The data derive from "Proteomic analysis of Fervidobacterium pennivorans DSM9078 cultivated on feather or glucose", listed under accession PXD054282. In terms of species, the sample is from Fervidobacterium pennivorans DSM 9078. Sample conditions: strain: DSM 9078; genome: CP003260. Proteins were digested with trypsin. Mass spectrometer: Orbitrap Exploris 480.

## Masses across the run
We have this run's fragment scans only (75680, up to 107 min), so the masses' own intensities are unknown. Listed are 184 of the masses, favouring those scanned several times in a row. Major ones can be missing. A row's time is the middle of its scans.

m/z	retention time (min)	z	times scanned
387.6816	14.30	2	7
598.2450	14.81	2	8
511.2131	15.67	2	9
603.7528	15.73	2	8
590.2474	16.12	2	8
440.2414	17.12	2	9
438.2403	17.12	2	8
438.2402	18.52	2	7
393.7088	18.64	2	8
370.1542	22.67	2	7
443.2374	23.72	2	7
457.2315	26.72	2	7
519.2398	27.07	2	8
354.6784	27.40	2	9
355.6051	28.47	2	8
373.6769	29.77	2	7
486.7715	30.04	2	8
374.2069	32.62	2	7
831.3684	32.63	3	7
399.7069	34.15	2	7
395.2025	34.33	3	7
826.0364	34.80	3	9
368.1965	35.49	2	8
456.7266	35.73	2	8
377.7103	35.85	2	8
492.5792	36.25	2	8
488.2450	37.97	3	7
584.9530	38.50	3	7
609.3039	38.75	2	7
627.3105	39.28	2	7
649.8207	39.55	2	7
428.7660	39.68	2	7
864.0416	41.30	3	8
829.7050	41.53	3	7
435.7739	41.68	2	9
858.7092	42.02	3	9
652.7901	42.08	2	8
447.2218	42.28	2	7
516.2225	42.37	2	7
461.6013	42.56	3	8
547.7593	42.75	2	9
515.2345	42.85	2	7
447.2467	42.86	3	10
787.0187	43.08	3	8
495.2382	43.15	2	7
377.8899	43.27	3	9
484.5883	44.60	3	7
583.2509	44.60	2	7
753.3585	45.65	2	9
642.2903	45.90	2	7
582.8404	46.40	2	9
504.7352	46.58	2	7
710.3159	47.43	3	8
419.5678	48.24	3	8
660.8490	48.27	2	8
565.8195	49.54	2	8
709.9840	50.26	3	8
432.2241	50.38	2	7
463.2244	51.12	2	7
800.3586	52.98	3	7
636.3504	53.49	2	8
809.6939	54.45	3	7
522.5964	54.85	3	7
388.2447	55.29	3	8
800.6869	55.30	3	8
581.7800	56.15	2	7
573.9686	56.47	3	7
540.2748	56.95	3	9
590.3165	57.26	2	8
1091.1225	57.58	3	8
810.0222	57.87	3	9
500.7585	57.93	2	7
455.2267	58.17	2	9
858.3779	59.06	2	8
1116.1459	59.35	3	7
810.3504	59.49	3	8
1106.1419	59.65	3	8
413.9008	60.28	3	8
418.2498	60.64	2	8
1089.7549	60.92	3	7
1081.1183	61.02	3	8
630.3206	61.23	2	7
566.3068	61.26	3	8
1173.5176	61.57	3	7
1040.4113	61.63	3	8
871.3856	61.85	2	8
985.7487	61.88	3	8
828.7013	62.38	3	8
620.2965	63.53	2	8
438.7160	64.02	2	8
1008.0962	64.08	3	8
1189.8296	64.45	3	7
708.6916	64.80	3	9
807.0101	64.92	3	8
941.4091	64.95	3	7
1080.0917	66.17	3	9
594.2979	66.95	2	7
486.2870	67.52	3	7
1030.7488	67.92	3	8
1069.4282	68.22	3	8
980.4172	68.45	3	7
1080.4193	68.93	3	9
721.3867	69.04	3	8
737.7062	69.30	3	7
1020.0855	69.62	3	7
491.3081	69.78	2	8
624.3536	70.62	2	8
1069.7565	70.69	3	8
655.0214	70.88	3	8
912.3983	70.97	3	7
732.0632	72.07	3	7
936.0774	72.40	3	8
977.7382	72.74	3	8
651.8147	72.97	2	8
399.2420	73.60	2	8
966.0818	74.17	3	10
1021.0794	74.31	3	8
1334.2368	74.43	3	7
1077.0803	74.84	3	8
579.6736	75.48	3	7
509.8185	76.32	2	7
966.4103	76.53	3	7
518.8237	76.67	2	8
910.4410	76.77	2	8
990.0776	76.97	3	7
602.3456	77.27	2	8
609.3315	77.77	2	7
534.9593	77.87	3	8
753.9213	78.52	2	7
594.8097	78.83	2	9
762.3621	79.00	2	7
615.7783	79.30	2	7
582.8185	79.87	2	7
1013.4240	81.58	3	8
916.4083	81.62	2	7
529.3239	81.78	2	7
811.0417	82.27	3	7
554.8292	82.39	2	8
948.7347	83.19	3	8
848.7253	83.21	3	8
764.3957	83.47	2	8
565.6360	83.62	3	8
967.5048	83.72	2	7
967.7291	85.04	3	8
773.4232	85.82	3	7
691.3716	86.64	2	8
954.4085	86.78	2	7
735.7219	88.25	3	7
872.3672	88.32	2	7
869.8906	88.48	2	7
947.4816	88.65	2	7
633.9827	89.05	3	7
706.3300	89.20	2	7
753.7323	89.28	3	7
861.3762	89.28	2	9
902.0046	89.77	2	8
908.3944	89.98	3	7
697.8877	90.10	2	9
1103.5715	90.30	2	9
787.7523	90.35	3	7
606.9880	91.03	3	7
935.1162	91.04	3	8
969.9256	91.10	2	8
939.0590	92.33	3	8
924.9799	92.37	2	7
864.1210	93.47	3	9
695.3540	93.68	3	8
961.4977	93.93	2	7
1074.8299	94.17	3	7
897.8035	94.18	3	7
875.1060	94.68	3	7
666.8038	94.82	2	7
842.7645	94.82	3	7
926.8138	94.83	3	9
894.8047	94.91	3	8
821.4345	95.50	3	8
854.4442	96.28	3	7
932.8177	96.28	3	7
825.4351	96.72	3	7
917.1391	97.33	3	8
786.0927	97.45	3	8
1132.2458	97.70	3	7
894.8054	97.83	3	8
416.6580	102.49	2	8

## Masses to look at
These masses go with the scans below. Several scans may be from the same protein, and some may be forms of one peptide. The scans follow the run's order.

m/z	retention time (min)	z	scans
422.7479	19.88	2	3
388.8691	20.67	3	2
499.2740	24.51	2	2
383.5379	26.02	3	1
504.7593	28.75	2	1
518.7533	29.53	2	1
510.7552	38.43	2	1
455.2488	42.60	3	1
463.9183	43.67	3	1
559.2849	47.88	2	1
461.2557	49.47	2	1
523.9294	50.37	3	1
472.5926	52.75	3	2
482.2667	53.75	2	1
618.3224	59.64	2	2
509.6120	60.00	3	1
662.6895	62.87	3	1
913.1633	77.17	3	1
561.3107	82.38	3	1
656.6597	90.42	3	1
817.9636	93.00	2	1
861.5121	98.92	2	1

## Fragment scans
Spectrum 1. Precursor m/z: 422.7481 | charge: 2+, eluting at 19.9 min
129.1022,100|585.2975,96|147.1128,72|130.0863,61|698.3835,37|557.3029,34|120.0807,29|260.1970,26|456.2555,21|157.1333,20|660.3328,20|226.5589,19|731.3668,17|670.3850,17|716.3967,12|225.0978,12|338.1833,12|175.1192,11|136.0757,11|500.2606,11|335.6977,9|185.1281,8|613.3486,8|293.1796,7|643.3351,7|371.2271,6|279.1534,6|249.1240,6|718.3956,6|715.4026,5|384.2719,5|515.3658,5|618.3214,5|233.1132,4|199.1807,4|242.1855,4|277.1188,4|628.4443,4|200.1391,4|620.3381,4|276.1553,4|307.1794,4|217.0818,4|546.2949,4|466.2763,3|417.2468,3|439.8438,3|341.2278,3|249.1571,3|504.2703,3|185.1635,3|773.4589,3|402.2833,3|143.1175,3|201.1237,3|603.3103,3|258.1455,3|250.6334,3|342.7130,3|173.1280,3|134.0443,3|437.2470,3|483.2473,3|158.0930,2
Annotation:
129.1022	y1-H2O
585.2975	b5
147.1128	y1
130.0863	y1-NH3
698.3835	b6
557.3029	a5
260.1970	y2
456.2555	b4
157.1333	a2
670.3850	a6
185.1281	b2
643.3351	y5-NH3
371.2271	y3-H2O
242.1855	y2-H2O
341.2278	b3
504.2703	y4
773.4589	y6
Best match: ALRDELK (confidence 0.99)
From: Pyridoxal phosphate homeostasis protein (Ferpe_0394, H9UAJ1)

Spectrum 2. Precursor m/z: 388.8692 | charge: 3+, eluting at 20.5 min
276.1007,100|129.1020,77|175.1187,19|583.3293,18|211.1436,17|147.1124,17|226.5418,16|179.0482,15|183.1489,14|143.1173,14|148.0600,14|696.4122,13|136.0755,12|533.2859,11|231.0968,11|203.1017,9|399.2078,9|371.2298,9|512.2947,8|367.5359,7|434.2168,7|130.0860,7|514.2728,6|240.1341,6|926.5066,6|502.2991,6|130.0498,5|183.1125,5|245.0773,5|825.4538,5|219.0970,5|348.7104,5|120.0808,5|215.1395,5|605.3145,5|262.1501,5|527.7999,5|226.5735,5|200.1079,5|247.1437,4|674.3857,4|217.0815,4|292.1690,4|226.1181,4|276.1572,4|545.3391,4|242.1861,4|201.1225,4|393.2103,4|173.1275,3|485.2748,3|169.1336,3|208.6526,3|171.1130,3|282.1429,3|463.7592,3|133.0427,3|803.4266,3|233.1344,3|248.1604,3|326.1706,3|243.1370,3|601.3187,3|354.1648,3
Annotation:
129.1020	y1-H2O
147.1124	y1
367.5359	prec-CH4SO^3
130.0860	y1-NH3
674.3857	y5
545.3391	y4
393.2103	y6-H2O^2
208.6526	y3^2
803.4266	y6
233.1344	a2
Best match: M(+15.99)ITEEELRK (confidence 0.90)
From: Pyridoxal phosphate homeostasis protein (Ferpe_0394, H9UAJ1)

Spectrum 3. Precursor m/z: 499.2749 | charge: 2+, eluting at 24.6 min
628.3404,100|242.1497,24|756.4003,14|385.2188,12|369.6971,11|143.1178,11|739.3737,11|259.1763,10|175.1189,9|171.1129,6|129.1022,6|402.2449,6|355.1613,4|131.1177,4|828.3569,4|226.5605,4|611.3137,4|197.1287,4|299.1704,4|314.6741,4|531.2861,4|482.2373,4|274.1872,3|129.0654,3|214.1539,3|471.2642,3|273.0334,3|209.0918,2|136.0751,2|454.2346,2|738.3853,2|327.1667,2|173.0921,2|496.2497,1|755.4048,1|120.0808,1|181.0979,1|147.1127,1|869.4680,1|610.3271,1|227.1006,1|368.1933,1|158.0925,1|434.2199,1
Annotation:
628.3404	y5
242.1497	b3
756.4003	y6
385.2188	y3-NH3
369.6971	y6-H2O^2
143.1178	GL-CO internal
739.3737	y6-NH3
175.1189	y1
171.1129	GL internal
402.2449	y3
355.1613	QPE internal
611.3137	y5-NH3
299.1704	GLQ internal
314.6741	y5^2
531.2861	y4
274.1872	y2
129.0654	b2
214.1539	a3
209.0918	PE-H2O internal
738.3853	y6-H2O
610.3271	y5-H2O
227.1006	PE internal
158.0925	y1-NH3
Best match: AGLQPEQVR (confidence 0.99)
From: Pyridoxal phosphate homeostasis protein (Ferpe_0394, H9UAJ1)

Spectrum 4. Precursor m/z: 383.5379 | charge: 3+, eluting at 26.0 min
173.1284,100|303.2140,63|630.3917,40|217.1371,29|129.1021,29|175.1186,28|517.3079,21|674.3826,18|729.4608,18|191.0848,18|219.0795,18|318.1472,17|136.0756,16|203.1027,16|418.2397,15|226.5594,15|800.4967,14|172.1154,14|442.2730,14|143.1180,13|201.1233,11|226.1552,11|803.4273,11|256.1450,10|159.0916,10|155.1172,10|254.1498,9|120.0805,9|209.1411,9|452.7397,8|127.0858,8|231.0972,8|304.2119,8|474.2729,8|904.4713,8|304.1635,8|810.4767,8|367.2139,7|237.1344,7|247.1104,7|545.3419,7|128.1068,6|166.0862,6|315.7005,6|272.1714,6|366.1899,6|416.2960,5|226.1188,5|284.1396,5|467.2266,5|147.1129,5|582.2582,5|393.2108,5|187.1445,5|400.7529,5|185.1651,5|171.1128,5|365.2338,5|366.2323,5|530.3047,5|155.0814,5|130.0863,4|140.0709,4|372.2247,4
Against scan 2, the neutral mass is about 15.99 Da lighter. Recurring here: that scan's y1, y4, y5 and y6.
Annotation:
303.2140	y2
217.1371	a2
129.1021	y1-H2O
674.3826	y5
803.4273	y6
452.7397	y7^2
904.4713	y7
545.3419	y4
416.2960	y3
147.1129	y1
393.2108	y6-H2O^2
130.0863	y1-NH3
Best match: MITEEELRK (confidence 0.99)
From: Pyridoxal phosphate homeostasis protein (Ferpe_0394, H9UAJ1)
Probable second peptide in the scan: TVM(+15.99)AVLVDKR, 3+, precursor 383.22. Ions: y1 175.1186, b2 201.1233, y3 418.2397, y4 517.3079, y5 630.3917, y6 729.4608, y7 800.4967

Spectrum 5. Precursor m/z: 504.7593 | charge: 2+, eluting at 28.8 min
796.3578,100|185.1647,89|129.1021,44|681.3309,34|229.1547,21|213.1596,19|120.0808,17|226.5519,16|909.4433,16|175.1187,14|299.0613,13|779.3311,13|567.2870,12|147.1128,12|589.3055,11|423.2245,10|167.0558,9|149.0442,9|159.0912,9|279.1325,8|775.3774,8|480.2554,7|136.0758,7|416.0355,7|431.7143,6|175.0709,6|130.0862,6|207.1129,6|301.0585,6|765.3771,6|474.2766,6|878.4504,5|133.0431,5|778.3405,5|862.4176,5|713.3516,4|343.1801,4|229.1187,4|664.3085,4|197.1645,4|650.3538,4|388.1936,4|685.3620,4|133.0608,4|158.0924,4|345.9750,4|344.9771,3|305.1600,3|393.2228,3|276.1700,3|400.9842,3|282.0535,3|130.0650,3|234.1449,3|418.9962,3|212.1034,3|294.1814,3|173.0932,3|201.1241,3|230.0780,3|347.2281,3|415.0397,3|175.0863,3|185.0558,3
Annotation:
796.3578	y7
185.1647	a2
681.3309	y6
213.1596	b2
120.0808	imm F
909.4433	y8
175.1187	y1
779.3311	y7-NH3
567.2870	y5
480.2554	y4
175.0709	SS internal
778.3405	y7-H2O
229.1187	ID internal
664.3085	y6-NH3
158.0924	y1-NH3
305.1600	y2-NH3
393.2228	y3
201.1241	ID-CO internal
230.0780	DN internal
Best match: VIDNSSAFR (confidence 0.99)
From: Aspartate-semialdehyde dehydrogenase (Ferpe_0309, H9UAA7)

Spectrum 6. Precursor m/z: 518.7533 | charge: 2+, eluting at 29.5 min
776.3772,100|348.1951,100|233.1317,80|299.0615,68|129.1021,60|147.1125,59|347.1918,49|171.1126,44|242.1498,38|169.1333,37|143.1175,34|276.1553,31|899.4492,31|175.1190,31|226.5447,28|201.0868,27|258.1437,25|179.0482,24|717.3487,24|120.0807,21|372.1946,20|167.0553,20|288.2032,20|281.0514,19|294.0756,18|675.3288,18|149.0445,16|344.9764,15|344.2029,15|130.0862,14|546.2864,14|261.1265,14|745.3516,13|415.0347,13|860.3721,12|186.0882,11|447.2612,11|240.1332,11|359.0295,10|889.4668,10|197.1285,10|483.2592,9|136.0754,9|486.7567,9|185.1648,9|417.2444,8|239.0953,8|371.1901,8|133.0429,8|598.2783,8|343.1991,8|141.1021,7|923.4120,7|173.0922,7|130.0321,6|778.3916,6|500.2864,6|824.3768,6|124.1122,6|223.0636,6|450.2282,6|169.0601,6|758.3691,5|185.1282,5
Compared with scan 2, this peptide measures about 128.09 Da lighter. Moved by the same mass: scan 2's y4 to 417.2444 (y3 here), y5 to 546.2864 (y4 here), y6 to 675.3288 (y5 here).
Annotation:
776.3772	y6
233.1317	a2
175.1190	y1
288.2032	y2
675.3288	y5
546.2864	y4
261.1265	b2
889.4668	y7
197.1285	b2-CH4SO
486.7567	prec-CH4SO^2
417.2444	y3
758.3691	y6-H2O
Best match: M(+15.99)ITEEELR (confidence 0.99)
From: Pyridoxal phosphate homeostasis protein (Ferpe_0394, H9UAJ1)

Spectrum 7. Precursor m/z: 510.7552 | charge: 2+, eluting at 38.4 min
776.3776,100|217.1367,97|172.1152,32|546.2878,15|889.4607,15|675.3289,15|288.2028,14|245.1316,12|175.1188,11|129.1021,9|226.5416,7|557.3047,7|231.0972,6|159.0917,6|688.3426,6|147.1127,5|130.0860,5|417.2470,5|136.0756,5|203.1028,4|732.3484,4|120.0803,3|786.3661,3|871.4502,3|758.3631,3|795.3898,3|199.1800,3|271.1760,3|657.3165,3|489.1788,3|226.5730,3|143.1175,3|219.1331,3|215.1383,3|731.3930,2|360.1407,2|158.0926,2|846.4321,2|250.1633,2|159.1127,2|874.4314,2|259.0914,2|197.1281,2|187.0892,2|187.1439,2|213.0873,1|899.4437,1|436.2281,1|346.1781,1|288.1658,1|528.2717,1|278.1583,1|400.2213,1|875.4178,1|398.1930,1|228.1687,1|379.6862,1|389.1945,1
Against scan 6, the neutral mass is about 16.00 Da lighter. Shared peaks include that scan's y1, y2, y3, y4, y5, y6 and y7. Moved by the same mass: that scan's b2 to 245.1316.
Annotation:
776.3776	y6
217.1367	a2
546.2878	y4
889.4607	y7
675.3289	y5
288.2028	y2
245.1316	b2
175.1188	y1
231.0972	TE internal
417.2470	y3
203.1028	TE-CO internal
871.4502	y7-H2O
758.3631	y6-H2O
271.1760	y2-NH3
657.3165	y5-H2O
489.1788	TEEE internal
215.1383	IT internal
360.1407	TEE internal
158.0926	y1-NH3
259.0914	EE internal
197.1281	IT-H2O internal
187.1439	IT-CO internal
213.0873	TE-H2O internal
436.2281	y7-H2O^2
346.1781	b3
528.2717	y4-H2O
400.2213	y3-NH3
379.6862	y6-H2O^2
Best match: MITEEELR (confidence 0.99)
From: Pyridoxal phosphate homeostasis protein (Ferpe_0394, H9UAJ1)

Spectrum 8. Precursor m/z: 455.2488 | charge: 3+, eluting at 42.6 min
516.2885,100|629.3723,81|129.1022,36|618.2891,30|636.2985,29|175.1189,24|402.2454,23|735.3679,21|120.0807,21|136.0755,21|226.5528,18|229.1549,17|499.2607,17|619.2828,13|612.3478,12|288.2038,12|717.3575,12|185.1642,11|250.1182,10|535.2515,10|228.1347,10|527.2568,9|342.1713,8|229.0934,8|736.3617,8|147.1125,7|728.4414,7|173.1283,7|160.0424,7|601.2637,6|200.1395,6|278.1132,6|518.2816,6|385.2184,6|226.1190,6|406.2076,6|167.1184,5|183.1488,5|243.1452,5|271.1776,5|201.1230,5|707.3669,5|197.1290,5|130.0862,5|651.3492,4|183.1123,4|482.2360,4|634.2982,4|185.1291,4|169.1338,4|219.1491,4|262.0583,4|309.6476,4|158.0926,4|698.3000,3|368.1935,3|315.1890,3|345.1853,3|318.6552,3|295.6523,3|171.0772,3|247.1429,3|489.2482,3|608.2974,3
Annotation:
516.2885	y4
629.3723	y5
618.2891	b5-H2O
636.2985	b5
175.1189	y1
402.2454	y3
735.3679	b6
136.0755	imm Y
499.2607	y4-NH3
612.3478	y5-NH3
288.2038	y2
717.3575	b6-H2O
250.1182	NY-CO internal
535.2515	b4
228.1347	LN internal
229.0934	NN internal
728.4414	y6
173.1283	TV-CO internal
200.1395	LN-CO internal
278.1132	NY internal
385.2184	y3-NH3
226.1190	b2-NH3
406.2076	b3
243.1452	b2
271.1776	y2-NH3
201.1230	TV internal
183.1123	TV-H2O internal
309.6476	b5-H2O^2
158.0926	y1-NH3
315.1890	y5^2
318.6552	b5^2
Best match: KNYETVLNNIR (confidence 0.99)
From: Pyridoxal phosphate homeostasis protein (Ferpe_0394, H9UAJ1)

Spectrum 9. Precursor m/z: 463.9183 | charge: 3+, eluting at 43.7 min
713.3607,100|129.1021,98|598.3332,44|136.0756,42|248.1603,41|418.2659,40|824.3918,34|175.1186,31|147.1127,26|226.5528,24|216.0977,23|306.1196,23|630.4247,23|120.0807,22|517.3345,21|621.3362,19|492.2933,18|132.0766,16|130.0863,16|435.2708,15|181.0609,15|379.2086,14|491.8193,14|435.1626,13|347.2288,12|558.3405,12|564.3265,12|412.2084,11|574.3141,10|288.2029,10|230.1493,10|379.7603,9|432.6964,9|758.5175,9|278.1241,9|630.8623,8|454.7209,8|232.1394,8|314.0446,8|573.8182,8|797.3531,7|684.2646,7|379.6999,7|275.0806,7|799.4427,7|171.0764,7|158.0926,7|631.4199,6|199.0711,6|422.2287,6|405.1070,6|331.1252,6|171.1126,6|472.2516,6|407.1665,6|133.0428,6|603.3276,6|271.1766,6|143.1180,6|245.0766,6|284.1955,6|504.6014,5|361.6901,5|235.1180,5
Annotation:
129.1021	y1-H2O
248.1603	y2
418.2659	y4
147.1127	y1
630.4247	y6
517.3345	y5
130.0863	y1-NH3
491.8193	y9-H2O^2
347.2288	y3
558.3405	y10^2
230.1493	y2-H2O
379.7603	y7^2
758.5175	y7
275.0806	b2
405.1070	C(+57.02)DE internal
133.0428	imm C(cam)
284.1955	LVA internal
Best match: NC(+57.02)DEIKLVAVTK (confidence 0.99)
From: Pyridoxal phosphate homeostasis protein (Ferpe_0394, H9UAJ1)
Probable second peptide in the scan: SQDYFIR, 2+, precursor 464.73. Ions: y1 175.1186, b2 216.0977, y2 288.2029, b3 331.1252, y3 435.2708, y4 598.3332, y5 713.3607

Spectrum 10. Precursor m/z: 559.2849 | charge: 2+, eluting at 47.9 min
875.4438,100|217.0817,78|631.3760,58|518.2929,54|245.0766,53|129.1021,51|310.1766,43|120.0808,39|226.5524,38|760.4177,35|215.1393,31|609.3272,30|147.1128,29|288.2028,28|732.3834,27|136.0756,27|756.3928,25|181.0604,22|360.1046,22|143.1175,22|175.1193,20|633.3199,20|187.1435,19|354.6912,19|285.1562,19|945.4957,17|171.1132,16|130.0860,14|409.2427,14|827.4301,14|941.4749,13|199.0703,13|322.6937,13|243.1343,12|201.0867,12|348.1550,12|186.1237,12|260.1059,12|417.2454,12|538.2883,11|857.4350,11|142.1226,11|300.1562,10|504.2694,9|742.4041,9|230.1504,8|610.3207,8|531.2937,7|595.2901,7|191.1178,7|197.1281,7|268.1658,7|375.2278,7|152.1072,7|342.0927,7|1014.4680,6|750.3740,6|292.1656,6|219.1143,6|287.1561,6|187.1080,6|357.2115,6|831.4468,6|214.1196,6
Annotation:
875.4438	y7
129.1021	y1-H2O
215.1393	a2
147.1128	y1
633.3199	y5
130.0860	y1-NH3
243.1343	b2
857.4350	y7-H2O
504.2694	y4
375.2278	y3
357.2115	y3-H2O
Best match: LEELEEIDK (confidence 0.99)
From: Pyridoxal phosphate homeostasis protein (Ferpe_0394, H9UAJ1)

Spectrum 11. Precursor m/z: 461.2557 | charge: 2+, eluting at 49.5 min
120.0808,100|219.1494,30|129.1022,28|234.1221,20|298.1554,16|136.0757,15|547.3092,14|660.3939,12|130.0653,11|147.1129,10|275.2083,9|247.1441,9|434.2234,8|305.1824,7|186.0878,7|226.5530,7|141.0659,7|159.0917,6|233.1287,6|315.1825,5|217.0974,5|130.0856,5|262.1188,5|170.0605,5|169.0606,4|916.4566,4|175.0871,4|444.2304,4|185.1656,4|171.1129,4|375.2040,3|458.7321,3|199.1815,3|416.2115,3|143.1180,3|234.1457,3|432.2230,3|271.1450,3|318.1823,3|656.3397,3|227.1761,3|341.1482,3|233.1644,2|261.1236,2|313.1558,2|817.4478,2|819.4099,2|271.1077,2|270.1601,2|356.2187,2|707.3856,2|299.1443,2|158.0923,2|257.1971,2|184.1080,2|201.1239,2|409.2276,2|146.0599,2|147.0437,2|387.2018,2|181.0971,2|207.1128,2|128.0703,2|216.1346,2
Annotation:
120.0808	imm F
129.1022	y1-H2O
234.1221	a2
547.3092	y5
660.3939	y6
147.1129	y1
434.2234	y4
305.1824	y3
130.0856	y1-NH3
262.1188	b2
375.2040	b3
199.1815	LI-CO internal
416.2115	y4-H2O
234.1457	y2
227.1761	LI internal
356.2187	LIE internal
216.1346	y2-H2O
Best match: NFLIEASK (confidence 0.99)
From: Pyridoxal phosphate homeostasis protein (Ferpe_0394, H9UAJ1)

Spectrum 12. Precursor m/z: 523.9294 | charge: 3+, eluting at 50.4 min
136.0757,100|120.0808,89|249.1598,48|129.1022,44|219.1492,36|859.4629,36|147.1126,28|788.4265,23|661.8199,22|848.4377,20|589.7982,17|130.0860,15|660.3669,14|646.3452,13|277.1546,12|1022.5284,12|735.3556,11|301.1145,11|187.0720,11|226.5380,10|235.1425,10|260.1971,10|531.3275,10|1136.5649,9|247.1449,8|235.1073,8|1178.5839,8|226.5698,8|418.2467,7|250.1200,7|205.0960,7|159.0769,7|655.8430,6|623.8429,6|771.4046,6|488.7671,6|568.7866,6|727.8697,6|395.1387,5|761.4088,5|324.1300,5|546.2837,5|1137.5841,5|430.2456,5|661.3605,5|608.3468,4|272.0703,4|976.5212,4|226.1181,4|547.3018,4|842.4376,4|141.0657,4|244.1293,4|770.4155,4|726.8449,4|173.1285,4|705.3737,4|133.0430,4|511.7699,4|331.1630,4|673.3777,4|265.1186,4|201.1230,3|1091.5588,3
Annotation:
136.0757	imm Y
120.0808	imm F
129.1022	y1-H2O
219.1492	a2
859.4629	y7
147.1126	y1
788.4265	y6
661.8199	y11^2
130.0860	y1-NH3
660.3669	y5
1022.5284	y8
735.3556	y12^2
301.1145	GEN internal
187.0720	GE internal
531.3275	y4
1136.5649	y9
247.1449	b2
235.1073	YA internal
418.2467	y3
205.0960	FG internal
159.0769	GE-CO internal
771.4046	y6-NH3
568.7866	y9^2
842.4376	y7-NH3
244.1293	y2-H2O
770.4155	y6-H2O
726.8449	y12-NH3^2
511.7699	y8^2
Best match: VFGENYAQELRDK with an M+1 precursor (confidence 0.99)
From: Pyridoxal phosphate homeostasis protein (Ferpe_0394, H9UAJ1)

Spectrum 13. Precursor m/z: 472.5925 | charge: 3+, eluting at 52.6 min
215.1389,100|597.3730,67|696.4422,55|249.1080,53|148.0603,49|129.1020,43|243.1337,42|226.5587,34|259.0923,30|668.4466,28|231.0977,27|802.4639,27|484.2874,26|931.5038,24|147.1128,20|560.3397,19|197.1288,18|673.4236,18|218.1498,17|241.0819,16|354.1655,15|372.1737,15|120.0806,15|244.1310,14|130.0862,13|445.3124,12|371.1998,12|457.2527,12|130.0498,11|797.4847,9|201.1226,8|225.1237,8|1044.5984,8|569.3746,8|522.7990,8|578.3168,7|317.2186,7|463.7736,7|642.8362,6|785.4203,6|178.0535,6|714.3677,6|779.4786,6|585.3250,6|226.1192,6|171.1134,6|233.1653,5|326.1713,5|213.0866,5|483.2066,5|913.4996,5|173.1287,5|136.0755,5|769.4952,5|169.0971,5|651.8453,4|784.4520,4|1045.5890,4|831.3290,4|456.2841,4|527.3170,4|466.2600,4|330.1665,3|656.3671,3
Compared with scan 10, the neutral mass is about 298.20 Da heavier. Shared peaks include scan 10's b2 and y1. Moved by the same mass: scan 10's y3 to 673.4236 (y6 here), y4 to 802.4639 (y7 here), y5 to 931.5038 (y8 here).
Annotation:
215.1389	a2
129.1020	y1-H2O
243.1337	b2
802.4639	y7
931.5038	y8
147.1128	y1
560.3397	y5
673.4236	y6
218.1498	y2
354.1655	b3-H2O
372.1737	b3
130.0862	y1-NH3
445.3124	y4
457.2527	y8-H2O^2
201.1226	y2-NH3
225.1237	b2-H2O
1044.5984	y9
522.7990	y9^2
578.3168	y10-H2O^2
317.2186	y3
642.8362	y11-H2O^2
913.4996	y8-H2O
651.8453	y11^2
784.4520	y7-H2O
456.2841	IDKV internal
466.2600	y8^2
Best match: LEELEEIDKVAK (confidence 0.99)
From: Pyridoxal phosphate homeostasis protein (Ferpe_0394, H9UAJ1)

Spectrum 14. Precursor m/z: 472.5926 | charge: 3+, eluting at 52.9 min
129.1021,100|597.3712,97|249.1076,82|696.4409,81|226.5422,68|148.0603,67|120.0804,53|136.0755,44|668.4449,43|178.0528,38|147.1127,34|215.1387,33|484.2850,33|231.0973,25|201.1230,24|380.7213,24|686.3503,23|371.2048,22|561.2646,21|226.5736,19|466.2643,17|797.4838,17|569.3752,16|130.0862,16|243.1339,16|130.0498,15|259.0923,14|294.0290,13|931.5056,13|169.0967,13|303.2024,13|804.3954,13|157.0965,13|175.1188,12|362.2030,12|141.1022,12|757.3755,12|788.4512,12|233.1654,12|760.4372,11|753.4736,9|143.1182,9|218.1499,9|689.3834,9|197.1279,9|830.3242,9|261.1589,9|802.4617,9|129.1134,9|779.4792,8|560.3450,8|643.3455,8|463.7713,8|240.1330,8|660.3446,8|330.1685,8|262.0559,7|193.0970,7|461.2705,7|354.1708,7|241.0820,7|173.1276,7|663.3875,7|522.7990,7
The same precursor as scan 13 and at about the same time. Recurring here: scan 13's b2, y1, y2, y5, y7, y8, y8^2 and y9^2.
Annotation:
129.1021	y1-H2O
147.1127	y1
215.1387	a2
201.1230	y2-NH3
466.2643	y8^2
130.0862	y1-NH3
243.1339	b2
931.5056	y8
218.1499	y2
802.4617	y7
560.3450	y5
354.1708	b3-H2O
522.7990	y9^2
Best match: LEELEEIDKVAK (confidence 0.90)
From: Pyridoxal phosphate homeostasis protein (Ferpe_0394, H9UAJ1)

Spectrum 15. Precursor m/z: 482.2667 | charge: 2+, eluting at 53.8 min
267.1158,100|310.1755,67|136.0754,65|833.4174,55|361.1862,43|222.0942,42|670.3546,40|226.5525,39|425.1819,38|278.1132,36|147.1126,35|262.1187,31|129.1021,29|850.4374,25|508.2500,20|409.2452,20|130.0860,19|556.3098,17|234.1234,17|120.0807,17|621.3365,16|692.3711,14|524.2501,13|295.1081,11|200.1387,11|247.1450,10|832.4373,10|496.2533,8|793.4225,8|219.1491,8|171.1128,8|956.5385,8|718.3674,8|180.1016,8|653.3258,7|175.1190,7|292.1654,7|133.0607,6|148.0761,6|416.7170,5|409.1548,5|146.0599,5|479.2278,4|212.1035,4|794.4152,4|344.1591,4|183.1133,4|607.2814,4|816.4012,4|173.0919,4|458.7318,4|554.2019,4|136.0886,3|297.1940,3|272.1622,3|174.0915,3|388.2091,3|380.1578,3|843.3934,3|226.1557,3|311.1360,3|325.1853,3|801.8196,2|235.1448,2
Annotation:
833.4174	y8-NH3
361.1862	y3
850.4374	y8
508.2500	y4
120.0807	imm F
621.3365	y5
692.3711	y6
832.4373	y8-H2O
793.4225	y7
171.1128	b2
175.1190	y1
416.7170	y8-H2O^2
344.1591	y3-NH3
272.1622	b3
388.2091	y7-H2O^2
325.1853	b4-H2O
Best match: IGTALFGER (confidence 0.99)
From: Pyridoxal phosphate homeostasis protein (Ferpe_0394, H9UAJ1)
Probable second peptide in the scan: MYNFVYK, 2+, precursor 482.73. Ions: y1 147.1126, y2 310.1755, b3 409.1548, y3 409.2452, y4 556.3098, y5 670.3546

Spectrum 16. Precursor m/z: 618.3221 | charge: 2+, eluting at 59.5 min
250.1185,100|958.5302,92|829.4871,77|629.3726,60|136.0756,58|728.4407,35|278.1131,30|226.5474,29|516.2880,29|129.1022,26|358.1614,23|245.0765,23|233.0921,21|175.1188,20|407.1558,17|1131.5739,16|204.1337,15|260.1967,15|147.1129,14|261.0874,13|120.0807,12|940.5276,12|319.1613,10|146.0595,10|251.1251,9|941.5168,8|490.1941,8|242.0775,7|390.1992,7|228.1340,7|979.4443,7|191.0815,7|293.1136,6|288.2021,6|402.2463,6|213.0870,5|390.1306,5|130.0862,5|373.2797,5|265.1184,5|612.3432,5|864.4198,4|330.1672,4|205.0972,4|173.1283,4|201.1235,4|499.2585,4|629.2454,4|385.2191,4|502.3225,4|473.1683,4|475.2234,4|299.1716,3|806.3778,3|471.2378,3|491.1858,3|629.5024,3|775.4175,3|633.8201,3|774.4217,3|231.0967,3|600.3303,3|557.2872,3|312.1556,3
Relative to scan 8, the neutral mass is about 128.09 Da lighter. The peaks in common include that scan's y1, y2, y3, y4, y5 and y6. Shifted by that mass: scan 8's b3 to 278.1131 (b2 here), b4 to 407.1558 (b3 here).
Annotation:
250.1185	a2
958.5302	y8
829.4871	y7
629.3726	y5
136.0756	imm Y
728.4407	y6
278.1131	b2
516.2880	y4
175.1188	y1
407.1558	b3
261.0874	b2-NH3
940.5276	y8-H2O
490.1941	b4-H2O
228.1340	LN internal
293.1136	YE internal
288.2021	y2
402.2463	y3
213.0870	ET-H2O internal
390.1306	b3-NH3
265.1184	YE-CO internal
612.3432	y5-NH3
330.1672	ETV internal
173.1283	TV-CO internal
201.1235	TV internal
499.2585	y4-NH3
385.2191	y3-NH3
231.0967	ET internal
312.1556	ETV-H2O internal
Best match: NYETVLNNIR (confidence 0.99)
From: Pyridoxal phosphate homeostasis protein (Ferpe_0394, H9UAJ1)

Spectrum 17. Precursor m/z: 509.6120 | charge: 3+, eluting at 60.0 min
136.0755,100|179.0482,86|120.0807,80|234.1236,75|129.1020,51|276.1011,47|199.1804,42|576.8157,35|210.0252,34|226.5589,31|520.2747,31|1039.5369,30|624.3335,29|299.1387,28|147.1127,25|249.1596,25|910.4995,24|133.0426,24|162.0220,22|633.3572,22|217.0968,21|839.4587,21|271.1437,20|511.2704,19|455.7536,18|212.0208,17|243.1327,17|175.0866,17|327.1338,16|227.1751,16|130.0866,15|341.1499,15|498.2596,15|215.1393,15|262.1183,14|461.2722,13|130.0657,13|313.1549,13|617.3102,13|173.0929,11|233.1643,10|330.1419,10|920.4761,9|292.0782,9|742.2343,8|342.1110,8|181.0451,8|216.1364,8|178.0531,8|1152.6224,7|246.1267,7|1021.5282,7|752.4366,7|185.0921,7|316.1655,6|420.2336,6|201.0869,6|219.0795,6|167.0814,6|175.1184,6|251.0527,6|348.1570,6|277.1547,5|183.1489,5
Compared with scan 11, the neutral mass is about 605.32 Da heavier. Shared peaks include that scan's b2 and y1. Moved by the same mass: that scan's y2 to 839.4587 (y7 here), y3 to 910.4995 (y8 here), y4 to 1039.5369 (y9 here), y5 to 1152.6224 (y10 here).
Annotation:
136.0755	imm Y
120.0807	imm F
234.1236	a2
129.1020	y1-H2O
199.1804	LI-CO internal
576.8157	y10^2
520.2747	y9^2
1039.5369	y9
624.3335	y5
147.1127	y1
910.4995	y8
633.3572	y11^2
839.4587	y7
511.2704	y9-H2O^2
455.7536	y8^2
243.1327	IE internal
227.1751	LI internal
130.0866	y1-NH3
215.1393	IE-CO internal
262.1183	b2
461.2722	y4
173.0929	EA-CO internal
1152.6224	y10
1021.5282	y9-H2O
752.4366	y6
420.2336	y7^2
201.0869	EA internal
Best match: NFLIEASKYTNVK (confidence 0.99)
From: Pyridoxal phosphate homeostasis protein (Ferpe_0394, H9UAJ1)

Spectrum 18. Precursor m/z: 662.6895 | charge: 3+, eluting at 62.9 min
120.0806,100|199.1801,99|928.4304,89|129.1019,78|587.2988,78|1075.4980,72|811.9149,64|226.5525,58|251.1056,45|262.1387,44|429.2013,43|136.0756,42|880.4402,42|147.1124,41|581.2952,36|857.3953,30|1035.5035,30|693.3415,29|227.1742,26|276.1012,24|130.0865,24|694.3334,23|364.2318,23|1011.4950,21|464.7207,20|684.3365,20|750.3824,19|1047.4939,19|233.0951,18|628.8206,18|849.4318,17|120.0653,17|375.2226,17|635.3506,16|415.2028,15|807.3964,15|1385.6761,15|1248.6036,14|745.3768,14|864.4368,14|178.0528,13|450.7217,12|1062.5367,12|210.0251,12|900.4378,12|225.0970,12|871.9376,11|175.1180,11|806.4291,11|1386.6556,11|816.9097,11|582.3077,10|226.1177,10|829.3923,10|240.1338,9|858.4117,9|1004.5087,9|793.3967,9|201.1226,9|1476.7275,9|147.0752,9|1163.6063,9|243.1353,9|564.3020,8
Annotation:
199.1801	a2
129.1019	y1-H2O
587.2988	y14^3
811.9149	y13^2
262.1387	y2
136.0756	imm Y
880.4402	y14^2
147.1124	y1
227.1742	b2
130.0865	y1-NH3
364.2318	b3
628.8206	y10-NH3^2
375.2226	y3
871.9376	y14-NH3^2
858.4117	y7-NH3
Best match: LIHSVYRLEELEEIDK (confidence 0.90)
From: Pyridoxal phosphate homeostasis protein (Ferpe_0394, H9UAJ1)

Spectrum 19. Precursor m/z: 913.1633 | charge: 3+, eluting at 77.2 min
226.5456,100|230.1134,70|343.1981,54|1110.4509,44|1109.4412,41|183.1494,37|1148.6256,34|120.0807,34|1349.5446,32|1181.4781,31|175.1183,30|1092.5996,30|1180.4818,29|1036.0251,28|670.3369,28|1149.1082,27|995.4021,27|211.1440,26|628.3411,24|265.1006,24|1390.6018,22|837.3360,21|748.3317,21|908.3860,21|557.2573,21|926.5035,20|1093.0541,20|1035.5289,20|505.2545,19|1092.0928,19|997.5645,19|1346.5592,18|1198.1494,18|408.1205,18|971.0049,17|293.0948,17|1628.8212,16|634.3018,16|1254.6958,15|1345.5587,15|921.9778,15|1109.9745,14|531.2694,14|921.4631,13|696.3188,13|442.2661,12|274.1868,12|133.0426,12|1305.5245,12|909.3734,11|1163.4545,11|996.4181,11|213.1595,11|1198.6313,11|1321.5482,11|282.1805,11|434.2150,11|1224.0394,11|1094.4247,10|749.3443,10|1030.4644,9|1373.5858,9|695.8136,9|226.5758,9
Compared with scan 3, the neutral mass is about 1739.93 Da heavier. Recurring here: that scan's y1, y2 and y5.
Annotation:
230.1134	b2
343.1981	b3
175.1183	y1
1036.0251	y19^2 iso1
628.3411	y5
926.5035	y8
1035.5289	y19^2
1198.1494	y22^2
971.0049	y18^2
1628.8212	y15
1254.6958	y23^2
921.4631	y17^2
442.2661	b4
274.1868	y2
Best match: TQLVLLEVNVSGEETKAGLQPEQVR (confidence 0.90)
From: Pyridoxal phosphate homeostasis protein (Ferpe_0394, H9UAJ1)

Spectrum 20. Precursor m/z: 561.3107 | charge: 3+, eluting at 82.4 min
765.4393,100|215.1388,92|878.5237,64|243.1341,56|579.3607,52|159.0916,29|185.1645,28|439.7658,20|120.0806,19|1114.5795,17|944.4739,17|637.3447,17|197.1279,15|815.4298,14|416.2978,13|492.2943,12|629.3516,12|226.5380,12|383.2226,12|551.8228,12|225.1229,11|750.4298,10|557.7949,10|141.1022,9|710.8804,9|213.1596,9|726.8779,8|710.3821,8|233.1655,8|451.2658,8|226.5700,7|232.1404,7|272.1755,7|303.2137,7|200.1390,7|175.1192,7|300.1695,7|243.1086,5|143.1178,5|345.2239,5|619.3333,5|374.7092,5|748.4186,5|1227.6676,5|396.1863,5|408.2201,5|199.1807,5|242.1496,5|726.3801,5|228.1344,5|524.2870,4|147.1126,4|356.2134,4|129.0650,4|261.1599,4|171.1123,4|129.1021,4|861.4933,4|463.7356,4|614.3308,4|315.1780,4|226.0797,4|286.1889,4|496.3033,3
Annotation:
159.0916	imm W
185.1645	a2
120.0806	imm F
1114.5795	y9
944.4739	y7
815.4298	y6
492.2943	y4
629.3516	y5
557.7949	y9^2
213.1596	b2
726.8779	y12-NH3^2
232.1404	y2
175.1192	y1
345.2239	y3
1227.6676	y10
408.2201	y6^2
726.3801	y12-H2O^2
463.7356	y7-H2O^2
614.3308	y10^2
315.1780	y5^2
Best match: VLQNLGIEWHFIGR (confidence 0.99)
From: Pyridoxal phosphate homeostasis protein (Ferpe_0394, H9UAJ1)

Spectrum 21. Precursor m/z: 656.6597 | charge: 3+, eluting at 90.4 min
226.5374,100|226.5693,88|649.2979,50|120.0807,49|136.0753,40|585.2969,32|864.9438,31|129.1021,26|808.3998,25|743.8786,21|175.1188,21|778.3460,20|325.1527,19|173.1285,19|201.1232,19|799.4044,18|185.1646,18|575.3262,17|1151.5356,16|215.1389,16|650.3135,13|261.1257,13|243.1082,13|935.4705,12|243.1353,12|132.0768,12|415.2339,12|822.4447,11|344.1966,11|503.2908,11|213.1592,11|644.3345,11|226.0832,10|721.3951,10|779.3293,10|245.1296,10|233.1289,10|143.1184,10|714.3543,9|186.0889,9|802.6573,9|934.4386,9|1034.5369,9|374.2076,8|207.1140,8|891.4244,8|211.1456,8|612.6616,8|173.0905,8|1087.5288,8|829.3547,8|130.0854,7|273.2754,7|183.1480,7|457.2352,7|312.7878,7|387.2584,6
Annotation:
649.2979	y5
136.0753	imm Y
585.2969	y5-CH4SO
175.1188	y1
778.3460	y6
325.1527	y5^2
185.1646	a2
1151.5356	y9
213.1592	b2
374.2076	PYI internal
891.4244	y7
Best match: IVGLMTMAPYIEPEM(+15.99)TR (confidence 0.90)
From: Pyridoxal phosphate homeostasis protein (Ferpe_0394, H9UAJ1)

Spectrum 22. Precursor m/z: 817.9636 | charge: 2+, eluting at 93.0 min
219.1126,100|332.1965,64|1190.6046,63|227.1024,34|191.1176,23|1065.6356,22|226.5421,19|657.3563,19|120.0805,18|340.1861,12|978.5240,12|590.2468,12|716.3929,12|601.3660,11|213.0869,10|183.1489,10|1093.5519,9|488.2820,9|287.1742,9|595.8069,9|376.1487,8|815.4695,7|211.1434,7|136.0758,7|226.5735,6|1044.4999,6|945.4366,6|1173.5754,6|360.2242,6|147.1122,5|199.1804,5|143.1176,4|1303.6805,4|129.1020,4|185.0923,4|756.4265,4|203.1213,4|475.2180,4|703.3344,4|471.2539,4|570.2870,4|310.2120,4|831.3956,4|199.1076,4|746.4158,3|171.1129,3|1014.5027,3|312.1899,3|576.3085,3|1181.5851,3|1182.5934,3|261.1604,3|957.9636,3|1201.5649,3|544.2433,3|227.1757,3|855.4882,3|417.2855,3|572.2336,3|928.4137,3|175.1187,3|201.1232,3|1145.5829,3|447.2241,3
Annotation:
1065.6356	y10
657.3563	y6
147.1122	y1
129.1020	y1-H2O
756.4265	y7
203.1213	a2
570.2870	b5
855.4882	y8
Best match: MVPEIPLVVPEINGK (confidence 0.90)
From: Aspartate-semialdehyde dehydrogenase (Ferpe_0309, H9UAA7)
Probable second peptide in the scan: AFLLPDYVDIQNVK, 2+, precursor 817.94. Ions: b2 219.1126, b3 332.1965, y3 360.2242, y4 488.2820, y5 601.3660, y6 716.3929, y8 978.5240, y9 1093.5519, y10 1190.6046, y11 1303.6805

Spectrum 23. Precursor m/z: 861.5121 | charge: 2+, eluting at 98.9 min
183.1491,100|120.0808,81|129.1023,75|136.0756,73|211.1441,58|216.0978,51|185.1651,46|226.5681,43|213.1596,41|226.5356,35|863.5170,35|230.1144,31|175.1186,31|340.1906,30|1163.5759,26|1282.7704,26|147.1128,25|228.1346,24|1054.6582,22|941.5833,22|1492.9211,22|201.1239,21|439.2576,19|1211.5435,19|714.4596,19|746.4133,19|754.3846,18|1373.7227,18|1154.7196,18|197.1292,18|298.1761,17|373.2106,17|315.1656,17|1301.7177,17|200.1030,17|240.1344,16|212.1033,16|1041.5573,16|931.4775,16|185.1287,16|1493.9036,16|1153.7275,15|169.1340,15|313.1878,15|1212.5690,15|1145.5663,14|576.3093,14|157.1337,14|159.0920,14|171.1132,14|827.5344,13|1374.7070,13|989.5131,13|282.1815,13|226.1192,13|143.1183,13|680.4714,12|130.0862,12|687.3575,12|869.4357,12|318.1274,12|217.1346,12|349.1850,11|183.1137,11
Annotation:
129.1023	y1-H2O
230.1144	b2
1282.7704	y12
147.1128	y1
1054.6582	y10
941.5833	y9
1492.9211	y14
714.4596	y7
212.1033	b2-H2O
1153.7275	y11
827.5344	y8
130.0862	y1-NH3
Best match: TQPIEVLNLALNVGIK (confidence 0.90)
From: Pyridoxal phosphate homeostasis protein (Ferpe_0394, H9UAJ1)

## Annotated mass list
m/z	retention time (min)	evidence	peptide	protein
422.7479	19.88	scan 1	ALRDELK	Pyridoxal phosphate homeostasis protein (H9UAJ1)
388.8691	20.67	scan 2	M(+15.99)ITEEELRK	Pyridoxal phosphate homeostasis protein (H9UAJ1)
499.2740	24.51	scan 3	AGLQPEQVR	Pyridoxal phosphate homeostasis protein (H9UAJ1)
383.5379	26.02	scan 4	MITEEELRK	Pyridoxal phosphate homeostasis protein (H9UAJ1)
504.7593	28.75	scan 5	VIDNSSAFR	Aspartate-semialdehyde dehydrogenase (H9UAA7)
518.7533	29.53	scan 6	M(+15.99)ITEEELR	Pyridoxal phosphate homeostasis protein (H9UAJ1)
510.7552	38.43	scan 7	MITEEELR	Pyridoxal phosphate homeostasis protein (H9UAJ1)
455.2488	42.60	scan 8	KNYETVLNNIR	Pyridoxal phosphate homeostasis protein (H9UAJ1)
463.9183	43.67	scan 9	NC(+57.02)DEIKLVAVTK	Pyridoxal phosphate homeostasis protein (H9UAJ1)
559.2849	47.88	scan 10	LEELEEIDK	Pyridoxal phosphate homeostasis protein (H9UAJ1)
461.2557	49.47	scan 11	NFLIEASK	Pyridoxal phosphate homeostasis protein (H9UAJ1)
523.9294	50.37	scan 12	VFGENYAQELRDK with an M+1 precursor	Pyridoxal phosphate homeostasis protein (H9UAJ1)
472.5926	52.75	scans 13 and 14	LEELEEIDKVAK	Pyridoxal phosphate homeostasis protein (H9UAJ1)
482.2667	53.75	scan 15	IGTALFGER	Pyridoxal phosphate homeostasis protein (H9UAJ1)
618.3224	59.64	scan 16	NYETVLNNIR	Pyridoxal phosphate homeostasis protein (H9UAJ1)
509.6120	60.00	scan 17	NFLIEASKYTNVK	Pyridoxal phosphate homeostasis protein (H9UAJ1)
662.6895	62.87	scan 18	LIHSVYRLEELEEIDK	Pyridoxal phosphate homeostasis protein (H9UAJ1)
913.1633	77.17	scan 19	TQLVLLEVNVSGEETKAGLQPEQVR	Pyridoxal phosphate homeostasis protein (H9UAJ1)
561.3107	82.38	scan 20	VLQNLGIEWHFIGR	Pyridoxal phosphate homeostasis protein (H9UAJ1)
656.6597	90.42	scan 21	IVGLMTMAPYIEPEM(+15.99)TR	Pyridoxal phosphate homeostasis protein (H9UAJ1)
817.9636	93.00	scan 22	MVPEIPLVVPEINGK	Aspartate-semialdehyde dehydrogenase (H9UAA7)
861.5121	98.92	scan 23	TQPIEVLNLALNVGIK	Pyridoxal phosphate homeostasis protein (H9UAJ1)

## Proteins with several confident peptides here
- Scans 1, 2, 3, 4, 6, 7, 8, 9, 10, 11, 12, 13, 14, 15, 16, 17, 18, 19, 20, 21 and 23: 18 peptides of Pyridoxal phosphate homeostasis protein (Ferpe_0394, H9UAJ1). These scans cover residues 1-19, 28-68, 71-84, 99-117, 122-176, 184-190 and 220-228 of its 232 residues.
- Scans 5 and 22: 2 peptides of Aspartate-semialdehyde dehydrogenase (Ferpe_0309, H9UAA7). These scans cover residues 92-115 of its 338 residues.